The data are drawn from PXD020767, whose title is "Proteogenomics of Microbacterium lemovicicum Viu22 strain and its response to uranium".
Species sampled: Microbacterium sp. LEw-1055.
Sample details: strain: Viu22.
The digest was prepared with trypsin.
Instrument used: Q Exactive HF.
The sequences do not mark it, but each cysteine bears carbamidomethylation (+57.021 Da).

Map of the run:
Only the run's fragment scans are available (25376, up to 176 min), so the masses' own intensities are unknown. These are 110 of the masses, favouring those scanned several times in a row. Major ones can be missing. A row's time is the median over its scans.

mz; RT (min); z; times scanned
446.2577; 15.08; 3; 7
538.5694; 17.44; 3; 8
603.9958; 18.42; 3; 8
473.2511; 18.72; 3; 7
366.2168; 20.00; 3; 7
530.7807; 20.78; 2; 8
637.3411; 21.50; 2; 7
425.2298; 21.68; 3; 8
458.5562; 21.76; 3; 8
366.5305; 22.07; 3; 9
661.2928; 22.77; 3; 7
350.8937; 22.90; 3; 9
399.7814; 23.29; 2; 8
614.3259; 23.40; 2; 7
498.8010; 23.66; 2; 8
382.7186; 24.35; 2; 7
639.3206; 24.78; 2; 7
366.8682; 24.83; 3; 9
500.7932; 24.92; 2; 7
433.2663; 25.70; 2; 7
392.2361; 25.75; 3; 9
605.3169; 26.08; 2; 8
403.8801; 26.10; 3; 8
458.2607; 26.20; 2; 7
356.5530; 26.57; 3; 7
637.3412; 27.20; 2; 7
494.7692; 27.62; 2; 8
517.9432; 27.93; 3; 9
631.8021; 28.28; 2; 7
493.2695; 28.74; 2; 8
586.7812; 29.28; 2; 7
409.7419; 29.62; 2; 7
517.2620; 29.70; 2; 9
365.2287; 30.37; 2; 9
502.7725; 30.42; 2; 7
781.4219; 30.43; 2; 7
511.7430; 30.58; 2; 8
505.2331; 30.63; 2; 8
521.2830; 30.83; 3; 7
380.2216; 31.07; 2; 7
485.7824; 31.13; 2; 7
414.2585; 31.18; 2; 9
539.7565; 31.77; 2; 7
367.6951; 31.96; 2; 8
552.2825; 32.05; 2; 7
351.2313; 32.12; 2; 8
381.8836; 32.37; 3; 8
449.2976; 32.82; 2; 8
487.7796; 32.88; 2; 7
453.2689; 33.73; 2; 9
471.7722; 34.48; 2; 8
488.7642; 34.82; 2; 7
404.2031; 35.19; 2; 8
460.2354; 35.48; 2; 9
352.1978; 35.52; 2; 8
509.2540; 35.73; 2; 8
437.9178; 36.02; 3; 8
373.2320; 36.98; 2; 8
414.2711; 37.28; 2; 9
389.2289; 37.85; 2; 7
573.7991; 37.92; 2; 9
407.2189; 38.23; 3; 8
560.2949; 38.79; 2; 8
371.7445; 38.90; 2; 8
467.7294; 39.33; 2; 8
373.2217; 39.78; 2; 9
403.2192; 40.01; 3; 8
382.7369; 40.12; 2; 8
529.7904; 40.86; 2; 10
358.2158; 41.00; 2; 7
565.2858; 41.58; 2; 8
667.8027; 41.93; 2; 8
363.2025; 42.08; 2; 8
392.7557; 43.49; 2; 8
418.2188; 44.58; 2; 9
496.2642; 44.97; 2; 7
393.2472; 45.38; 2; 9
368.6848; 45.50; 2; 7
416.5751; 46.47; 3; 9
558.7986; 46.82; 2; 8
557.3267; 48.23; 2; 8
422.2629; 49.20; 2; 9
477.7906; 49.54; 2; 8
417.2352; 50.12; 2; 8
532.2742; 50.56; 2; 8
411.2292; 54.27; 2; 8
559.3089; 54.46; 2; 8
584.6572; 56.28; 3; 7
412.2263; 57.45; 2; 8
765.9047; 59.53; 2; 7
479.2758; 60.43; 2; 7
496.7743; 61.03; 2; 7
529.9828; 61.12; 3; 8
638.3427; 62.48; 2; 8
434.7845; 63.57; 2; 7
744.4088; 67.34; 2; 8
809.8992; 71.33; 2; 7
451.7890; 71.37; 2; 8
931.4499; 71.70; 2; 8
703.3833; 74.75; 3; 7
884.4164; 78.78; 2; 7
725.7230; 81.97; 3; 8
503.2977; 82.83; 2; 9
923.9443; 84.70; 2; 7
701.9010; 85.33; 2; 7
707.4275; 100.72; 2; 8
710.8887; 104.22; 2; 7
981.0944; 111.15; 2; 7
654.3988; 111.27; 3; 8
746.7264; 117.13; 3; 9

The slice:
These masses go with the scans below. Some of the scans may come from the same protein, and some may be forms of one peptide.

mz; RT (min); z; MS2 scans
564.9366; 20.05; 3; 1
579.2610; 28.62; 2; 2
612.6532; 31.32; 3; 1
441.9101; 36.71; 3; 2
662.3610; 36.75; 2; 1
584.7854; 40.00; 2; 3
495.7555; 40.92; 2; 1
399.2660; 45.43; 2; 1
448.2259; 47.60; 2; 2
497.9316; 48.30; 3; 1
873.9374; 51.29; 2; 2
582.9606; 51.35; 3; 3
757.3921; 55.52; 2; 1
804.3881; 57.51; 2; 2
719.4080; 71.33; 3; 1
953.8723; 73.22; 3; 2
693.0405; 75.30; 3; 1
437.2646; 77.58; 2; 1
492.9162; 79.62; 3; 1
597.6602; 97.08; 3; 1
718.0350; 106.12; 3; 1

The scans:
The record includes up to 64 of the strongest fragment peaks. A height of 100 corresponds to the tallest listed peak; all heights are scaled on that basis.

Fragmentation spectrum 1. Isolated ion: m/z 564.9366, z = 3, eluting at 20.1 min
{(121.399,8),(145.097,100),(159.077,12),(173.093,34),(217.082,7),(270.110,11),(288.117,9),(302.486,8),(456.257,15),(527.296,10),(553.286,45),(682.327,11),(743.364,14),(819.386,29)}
Candidate: TASSEADVLHEPGHSR
Estimated confidence: fairly confident, 90%
Assignments: 145.097 -> a2; 159.077 -> int. AS; 173.093 -> b2; 217.082 -> int. SE; 553.286 -> y5; 682.327 -> y6; 819.386 -> y7
Further peaks fit a co-eluting peptide: DATVSEAPPSR (2+), giving 288.117 -> b3; 456.257 -> y4; 527.296 -> y5; 743.364 -> y7

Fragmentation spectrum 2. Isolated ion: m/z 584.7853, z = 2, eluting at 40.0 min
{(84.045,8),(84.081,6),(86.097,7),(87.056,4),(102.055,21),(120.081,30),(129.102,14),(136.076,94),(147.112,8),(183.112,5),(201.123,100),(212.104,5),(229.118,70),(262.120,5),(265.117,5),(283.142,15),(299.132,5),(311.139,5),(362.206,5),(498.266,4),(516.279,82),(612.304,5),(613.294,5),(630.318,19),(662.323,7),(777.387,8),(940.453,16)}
Candidate: VEYFNPGGSAK
Estimated confidence: confident, 99%
Assignments: 84.045 -> immonium E-H2O; 84.081 -> immonium K-NH3; 87.056 -> immonium N; 102.055 -> immonium E; 120.081 -> immonium F; 129.102 -> y1-H2O; 136.076 -> immonium Y; 147.112 -> y1; 201.123 -> a2; 212.104 -> int. NP; 229.118 -> b2; 262.120 -> int. FN; 283.142 -> int. YF-CO; 311.139 -> int. YF; 362.206 -> y4; 498.266 -> y6-H2O; 516.279 -> y6; 612.304 -> y7-H2O; 613.294 -> y7-NH3; 630.318 -> y7; 777.387 -> y8; 940.453 -> y9

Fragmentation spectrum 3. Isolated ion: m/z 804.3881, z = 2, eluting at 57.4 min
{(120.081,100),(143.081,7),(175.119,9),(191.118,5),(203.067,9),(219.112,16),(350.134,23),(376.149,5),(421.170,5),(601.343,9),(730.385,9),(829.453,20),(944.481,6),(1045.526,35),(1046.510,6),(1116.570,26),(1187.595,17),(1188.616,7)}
Candidate: SDFAAATDVEQGQLR
Estimated confidence: confident, 99%
Assignments: 120.081 -> immonium F; 143.081 -> int. AA; 175.119 -> y1; 191.118 -> int. FA-CO; 203.067 -> b2; 219.112 -> int. FA; 350.134 -> b3; 421.170 -> b4; 601.343 -> y5; 730.385 -> y6; 829.453 -> y7; 944.481 -> y8; 1045.526 -> y9; 1116.570 -> y10; 1187.595 -> y11

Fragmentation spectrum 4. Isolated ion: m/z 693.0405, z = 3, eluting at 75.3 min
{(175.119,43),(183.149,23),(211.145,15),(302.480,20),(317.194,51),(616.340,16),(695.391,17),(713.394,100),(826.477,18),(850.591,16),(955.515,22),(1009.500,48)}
Candidate: VRPDAGVEQGLELPLADAAR
Estimated confidence: fairly confident, 90%
Assignments: 175.119 -> y1; 183.149 -> int. LP-CO; 211.145 -> int. LP; 317.194 -> y3; 616.340 -> y6; 695.391 -> b7; 713.394 -> y7; 826.477 -> y8; 955.515 -> y9; 1009.500 -> b10

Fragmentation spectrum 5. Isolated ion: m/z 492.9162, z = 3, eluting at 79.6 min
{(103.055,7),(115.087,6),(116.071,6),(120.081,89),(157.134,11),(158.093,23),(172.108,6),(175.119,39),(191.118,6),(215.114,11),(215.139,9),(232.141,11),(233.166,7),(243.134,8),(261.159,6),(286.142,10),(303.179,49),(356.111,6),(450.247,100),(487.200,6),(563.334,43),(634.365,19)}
Candidate: IEEDLGDAAIFAGR
Estimated confidence: confident, 99%
Assignments: 120.081 -> immonium F; 158.093 -> y1-NH3; 175.119 -> y1; 215.114 -> y2-NH3; 215.139 -> a2; 232.141 -> y2; 233.166 -> int. IF-CO; 243.134 -> b2; 261.159 -> int. IF; 286.142 -> int. DLG; 303.179 -> y3; 450.247 -> y4; 487.200 -> b4; 563.334 -> y5; 634.365 -> y6

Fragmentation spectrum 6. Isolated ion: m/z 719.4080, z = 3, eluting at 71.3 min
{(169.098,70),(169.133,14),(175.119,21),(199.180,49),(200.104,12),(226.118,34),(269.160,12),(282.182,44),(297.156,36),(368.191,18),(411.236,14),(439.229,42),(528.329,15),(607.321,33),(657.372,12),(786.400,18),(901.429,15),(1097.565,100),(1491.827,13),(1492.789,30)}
Candidate: LLPAGAAAPALLPVDEEPQRK
Estimated confidence: fairly confident, 90%
Assignments: 199.180 -> a2; 200.104 -> int. AGA; 226.118 -> int. PAG; 282.182 -> int. LPA; 297.156 -> int. PAGA; 439.229 -> int. PAGAAA; 528.329 -> y4; 657.372 -> y5; 1097.565 -> y9; 1491.827 -> y13

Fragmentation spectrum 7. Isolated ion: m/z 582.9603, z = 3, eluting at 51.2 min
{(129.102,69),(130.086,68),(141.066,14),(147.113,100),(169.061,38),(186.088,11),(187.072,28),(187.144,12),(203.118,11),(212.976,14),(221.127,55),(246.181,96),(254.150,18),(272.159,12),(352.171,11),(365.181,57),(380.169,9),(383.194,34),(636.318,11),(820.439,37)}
Candidate: EGLTFANGHALTSSDVK
Estimated confidence: fairly confident, 90%
Assignments: 129.102 -> y1-H2O; 130.086 -> y1-NH3; 147.113 -> y1; 169.061 -> b2-H2O; 186.088 -> int. AN; 187.072 -> b2; 246.181 -> y2; 272.159 -> a3; 380.169 -> int. ANGH; 383.194 -> b4-H2O; 636.318 -> y6; 820.439 -> y8

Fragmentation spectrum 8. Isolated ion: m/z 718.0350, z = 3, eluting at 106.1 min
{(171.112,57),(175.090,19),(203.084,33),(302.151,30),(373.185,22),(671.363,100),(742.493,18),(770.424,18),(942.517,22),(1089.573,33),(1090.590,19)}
Candidate: AVMAVFDDTLFTAVPHVYR
Estimated confidence: fairly confident, 90%
Assignments: 171.112 -> b2; 175.090 -> int. MA-CO; 203.084 -> int. MA; 302.151 -> b3; 373.185 -> b4; 671.363 -> y5; 770.424 -> y6; 942.517 -> y8; 1089.573 -> y9

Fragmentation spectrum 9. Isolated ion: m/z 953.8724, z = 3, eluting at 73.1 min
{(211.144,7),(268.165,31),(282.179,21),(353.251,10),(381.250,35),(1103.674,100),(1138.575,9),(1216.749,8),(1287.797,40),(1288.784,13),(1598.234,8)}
Candidate: IPAVIYGHGTEPTHVALPGHQVALLIR
Estimated confidence: fairly confident, 90%
Assignments: 211.144 -> b2; 268.165 -> int. PAV; 282.179 -> b3; 353.251 -> a4; 381.250 -> b4; 1103.674 -> y10; 1138.575 -> b11; 1216.749 -> y11; 1287.797 -> y12

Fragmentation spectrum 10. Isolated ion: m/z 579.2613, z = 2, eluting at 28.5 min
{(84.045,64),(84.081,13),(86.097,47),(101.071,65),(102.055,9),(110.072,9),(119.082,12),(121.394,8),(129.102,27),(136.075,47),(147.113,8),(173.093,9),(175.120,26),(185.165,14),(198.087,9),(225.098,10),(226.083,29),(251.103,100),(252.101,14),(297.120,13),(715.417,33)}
Candidate: no reliable match

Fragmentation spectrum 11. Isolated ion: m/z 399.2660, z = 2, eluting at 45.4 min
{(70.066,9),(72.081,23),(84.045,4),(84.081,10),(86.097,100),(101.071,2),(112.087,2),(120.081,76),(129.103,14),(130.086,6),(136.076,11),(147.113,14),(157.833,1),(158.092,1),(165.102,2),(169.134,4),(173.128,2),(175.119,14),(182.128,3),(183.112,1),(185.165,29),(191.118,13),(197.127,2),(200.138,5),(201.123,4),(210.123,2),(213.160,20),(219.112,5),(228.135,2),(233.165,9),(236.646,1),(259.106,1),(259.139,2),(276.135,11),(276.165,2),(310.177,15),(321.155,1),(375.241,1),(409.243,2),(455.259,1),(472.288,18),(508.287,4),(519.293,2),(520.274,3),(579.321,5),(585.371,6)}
Candidate: VLLPVTR
Estimated confidence: fairly confident, 95%
Protein: 5-formyltetrahydrofolate cyclo-ligase (NMQ05_13395, A0ACD4B3L1, Microbacterium maritypicum)
Assignments: 70.066 -> immonium P; 72.081 -> immonium V; 86.097 -> immonium L/I; 112.087 -> immonium R-NH3; 158.092 -> y1-NH3; 169.134 -> int. PV-CO; 173.128 -> int. VT-CO; 175.119 -> y1; 183.112 -> int. VT-H2O; 185.165 -> a2; 197.127 -> int. PV; 201.123 -> int. VT; 213.160 -> b2; 228.135 -> y4-NH3²⁺; 236.646 -> y4²⁺; 259.139 -> y2-NH3; 276.165 -> y2; 455.259 -> y4-NH3; 472.288 -> y4; 585.371 -> y5

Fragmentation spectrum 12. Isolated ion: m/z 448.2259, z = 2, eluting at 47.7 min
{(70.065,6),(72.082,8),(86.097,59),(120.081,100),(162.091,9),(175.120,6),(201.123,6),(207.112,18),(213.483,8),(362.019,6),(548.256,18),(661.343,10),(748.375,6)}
Candidate: FSLGMGQR
Estimated confidence: confident, 99%
Protein: Multidrug ABC transporter ATP-binding protein (MTE01_24370, A0A4Y3QMZ7, Microbacterium testaceum)
Assignments: 86.097 -> immonium L/I; 120.081 -> immonium F; 175.120 -> y1; 201.123 -> int. SL; 207.112 -> a2; 548.256 -> y5; 661.343 -> y6; 748.375 -> y7

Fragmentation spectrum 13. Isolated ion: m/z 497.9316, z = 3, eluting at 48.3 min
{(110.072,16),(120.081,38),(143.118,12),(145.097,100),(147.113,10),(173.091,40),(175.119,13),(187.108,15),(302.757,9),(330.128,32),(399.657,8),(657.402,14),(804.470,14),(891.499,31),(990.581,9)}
Candidate: TAVDDVSFTVRPGK
Estimated confidence: fairly confident, 90%
Assignments: 120.081 -> immonium F; 145.097 -> a2; 147.113 -> y1; 173.091 -> b2; 187.108 -> y2-NH3; 330.128 -> int. VDD; 657.402 -> y6; 804.470 -> y7; 891.499 -> y8; 990.581 -> y9

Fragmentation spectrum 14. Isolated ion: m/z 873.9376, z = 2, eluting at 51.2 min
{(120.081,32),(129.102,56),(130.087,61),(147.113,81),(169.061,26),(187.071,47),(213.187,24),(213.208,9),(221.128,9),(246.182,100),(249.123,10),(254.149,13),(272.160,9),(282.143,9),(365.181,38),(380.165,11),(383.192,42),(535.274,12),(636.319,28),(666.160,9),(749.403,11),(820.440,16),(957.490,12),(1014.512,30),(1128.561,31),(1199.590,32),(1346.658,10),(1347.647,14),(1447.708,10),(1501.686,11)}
The same neutral mass as scan 7, at another charge and at about the same time. Recurring here: that scan's b2, y1, y2, y6 and y8.
Candidate: EGLTFANGHALTSSDVK
Estimated confidence: confident, 99%
Assignments: 120.081 -> immonium F; 129.102 -> y1-H2O; 130.087 -> y1-NH3; 147.113 -> y1; 169.061 -> b2-H2O; 187.071 -> b2; 221.128 -> int. TF-CO; 246.182 -> y2; 249.123 -> int. TF; 272.160 -> a3; 282.143 -> b3-H2O; 380.165 -> int. ANGH; 383.192 -> b4-H2O; 535.274 -> y5; 636.319 -> y6; 749.403 -> y7; 820.440 -> y8; 957.490 -> y9; 1014.512 -> y10; 1128.561 -> y11; 1199.590 -> y12; 1346.658 -> y13; 1447.708 -> y14; 1501.686 -> b15

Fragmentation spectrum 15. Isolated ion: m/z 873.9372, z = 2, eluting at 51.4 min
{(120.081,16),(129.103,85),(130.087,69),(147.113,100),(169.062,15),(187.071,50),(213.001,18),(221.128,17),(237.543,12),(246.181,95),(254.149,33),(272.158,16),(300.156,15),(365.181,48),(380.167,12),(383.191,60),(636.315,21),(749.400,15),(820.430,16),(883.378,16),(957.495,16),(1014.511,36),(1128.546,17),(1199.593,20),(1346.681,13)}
The same neutral mass as scan 7, at another charge and at about the same time. The peaks in common include that scan's b2, y1, y2, y6 and y8.
Candidate: EGLTFANGHALTSSDVK
Estimated confidence: confident, 99%
Assignments: 120.081 -> immonium F; 129.103 -> y1-H2O; 130.087 -> y1-NH3; 147.113 -> y1; 169.062 -> b2-H2O; 187.071 -> b2; 246.181 -> y2; 272.158 -> a3; 300.156 -> b3; 380.167 -> int. ANGH; 383.191 -> b4-H2O; 636.315 -> y6; 749.400 -> y7; 820.430 -> y8; 957.495 -> y9; 1014.511 -> y10; 1128.546 -> y11; 1199.593 -> y12; 1346.681 -> y13

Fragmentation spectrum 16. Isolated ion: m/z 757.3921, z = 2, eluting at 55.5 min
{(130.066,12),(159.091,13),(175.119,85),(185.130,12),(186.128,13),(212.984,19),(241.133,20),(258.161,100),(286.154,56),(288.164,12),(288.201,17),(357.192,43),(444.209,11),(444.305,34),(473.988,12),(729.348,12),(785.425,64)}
Candidate: WVALSGDPEDIRR
Estimated confidence: fairly confident, 90%
Assignments: 159.091 -> immonium W; 175.119 -> y1; 185.130 -> int. AL; 258.161 -> a2; 286.154 -> b2; 357.192 -> b3; 444.305 -> y3; 785.425 -> y6

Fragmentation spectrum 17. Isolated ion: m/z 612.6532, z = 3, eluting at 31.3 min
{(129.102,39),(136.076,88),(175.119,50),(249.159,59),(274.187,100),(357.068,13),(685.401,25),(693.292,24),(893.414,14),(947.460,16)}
Candidate: RYDGSGGISVASPAKDVR selected as M+1
Estimated confidence: fairly confident, 90%
Assignments: 136.076 -> immonium Y; 175.119 -> y1; 274.187 -> y2; 685.401 -> y6; 693.292 -> b7; 893.414 -> b9

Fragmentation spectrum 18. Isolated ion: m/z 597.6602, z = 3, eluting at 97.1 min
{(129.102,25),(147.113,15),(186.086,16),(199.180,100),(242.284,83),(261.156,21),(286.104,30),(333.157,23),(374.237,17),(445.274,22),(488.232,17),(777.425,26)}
Candidate: LISDTAINSVANFALNK
Estimated confidence: fairly confident, 90%
Assignments: 129.102 -> y1-H2O; 147.113 -> y1; 186.086 -> int. AN; 199.180 -> a2; 261.156 -> y2; 333.157 -> int. ANF; 374.237 -> y3; 445.274 -> y4; 777.425 -> y7

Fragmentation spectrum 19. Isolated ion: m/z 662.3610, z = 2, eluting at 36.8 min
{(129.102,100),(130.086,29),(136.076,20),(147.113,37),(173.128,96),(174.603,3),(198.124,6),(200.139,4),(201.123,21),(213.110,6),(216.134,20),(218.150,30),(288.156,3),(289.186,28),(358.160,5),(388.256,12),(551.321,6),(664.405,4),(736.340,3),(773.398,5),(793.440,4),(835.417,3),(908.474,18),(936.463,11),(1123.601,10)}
Candidate: SLSKDELYVAAK
Estimated confidence: confident, 99%
Assignments: 129.102 -> y1-H2O; 130.086 -> y1-NH3; 136.076 -> immonium Y; 147.113 -> y1; 173.128 -> a2; 198.124 -> int. SK-H2O; 200.139 -> y2-H2O; 201.123 -> b2; 216.134 -> int. SK; 218.150 -> y2; 288.156 -> b3; 289.186 -> y3; 358.160 -> int. DEL; 388.256 -> y4; 551.321 -> y5; 664.405 -> y6; 773.398 -> b7; 793.440 -> y7; 908.474 -> y8; 936.463 -> b8; 1123.601 -> y10

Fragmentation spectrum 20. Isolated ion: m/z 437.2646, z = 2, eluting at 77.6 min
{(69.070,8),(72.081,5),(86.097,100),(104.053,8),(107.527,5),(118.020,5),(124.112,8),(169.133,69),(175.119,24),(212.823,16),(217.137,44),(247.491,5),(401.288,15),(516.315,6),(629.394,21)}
Candidate: IMLDLIR
Estimated confidence: confident, 99%
Assignments: 86.097 -> immonium L/I; 104.053 -> immonium M; 175.119 -> y1; 217.137 -> a2; 401.288 -> y3; 516.315 -> y4; 629.394 -> y5

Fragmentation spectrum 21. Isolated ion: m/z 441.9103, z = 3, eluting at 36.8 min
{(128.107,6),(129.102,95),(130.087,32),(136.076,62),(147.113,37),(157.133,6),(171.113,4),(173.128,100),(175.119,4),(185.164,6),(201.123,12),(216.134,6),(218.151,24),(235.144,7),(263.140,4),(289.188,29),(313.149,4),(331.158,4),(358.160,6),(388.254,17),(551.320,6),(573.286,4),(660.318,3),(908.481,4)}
The same neutral mass as scan 19, at another charge and at about the same time. Shared peaks include that scan's b2, y1, y2, y3, y4, y5 and y8.
Candidate: SLSKDELYVAAK
Estimated confidence: confident, 99%
Assignments: 129.102 -> y1-H2O; 130.087 -> y1-NH3; 136.076 -> immonium Y; 147.113 -> y1; 171.113 -> int. VA; 173.128 -> a2; 201.123 -> b2; 216.134 -> int. SK; 218.151 -> y2; 235.144 -> int. YV-CO; 263.140 -> int. YV; 289.188 -> y3; 358.160 -> int. DEL; 388.254 -> y4; 551.320 -> y5; 660.318 -> b6; 908.481 -> y8

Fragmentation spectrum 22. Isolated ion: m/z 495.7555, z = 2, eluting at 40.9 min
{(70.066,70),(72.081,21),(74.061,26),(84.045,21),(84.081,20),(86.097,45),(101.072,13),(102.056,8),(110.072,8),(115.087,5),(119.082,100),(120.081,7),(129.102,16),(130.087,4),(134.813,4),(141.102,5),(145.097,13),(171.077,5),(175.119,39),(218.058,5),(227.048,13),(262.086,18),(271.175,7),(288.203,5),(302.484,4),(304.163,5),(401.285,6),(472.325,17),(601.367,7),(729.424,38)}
Candidate: TCGAEALLR
Estimated confidence: confident, 99%
Protein: RNA polymerase-binding protein RbpA (rbpA, A0A147F1P7, Microbacterium testaceum)
Assignments: 74.061 -> a1; 84.045 -> immonium E-H2O; 86.097 -> immonium L/I; 102.056 -> immonium E; 175.119 -> y1; 262.086 -> b2; 271.175 -> y2-NH3; 288.203 -> y2; 401.285 -> y3; 472.325 -> y4; 601.367 -> y5; 729.424 -> y7

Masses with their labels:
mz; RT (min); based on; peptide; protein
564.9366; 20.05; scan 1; TASSEADVLHEPGHSR; -
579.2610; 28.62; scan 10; unlabelled; -
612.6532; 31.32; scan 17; RYDGSGGISVASPAKDVR selected as M+1; -
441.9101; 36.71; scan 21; SLSKDELYVAAK; -
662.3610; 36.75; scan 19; SLSKDELYVAAK; -
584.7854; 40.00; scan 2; VEYFNPGGSAK; -
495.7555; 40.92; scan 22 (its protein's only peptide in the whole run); TCGAEALLR; rbpA (rests on one peptide)
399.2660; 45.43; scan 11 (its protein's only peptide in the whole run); VLLPVTR; 5-formyltetrahydrofolate cyclo-ligase (A0ACD4B3L1) (rests on one peptide)
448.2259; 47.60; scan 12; FSLGMGQR; Multidrug ABC transporter ATP-binding protein (A0A4Y3QMZ7)
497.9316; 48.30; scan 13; TAVDDVSFTVRPGK; -
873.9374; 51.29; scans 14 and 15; EGLTFANGHALTSSDVK; -
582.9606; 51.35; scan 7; EGLTFANGHALTSSDVK; -
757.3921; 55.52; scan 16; WVALSGDPEDIRR; -
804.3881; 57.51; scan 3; SDFAAATDVEQGQLR; -
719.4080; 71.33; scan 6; LLPAGAAAPALLPVDEEPQRK; -
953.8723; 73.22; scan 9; IPAVIYGHGTEPTHVALPGHQVALLIR; -
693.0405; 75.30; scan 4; VRPDAGVEQGLELPLADAAR; -
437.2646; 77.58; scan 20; IMLDLIR; -
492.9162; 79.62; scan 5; IEEDLGDAAIFAGR; -
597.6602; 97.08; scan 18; LISDTAINSVANFALNK; -
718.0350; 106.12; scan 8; AVMAVFDDTLFTAVPHVYR; -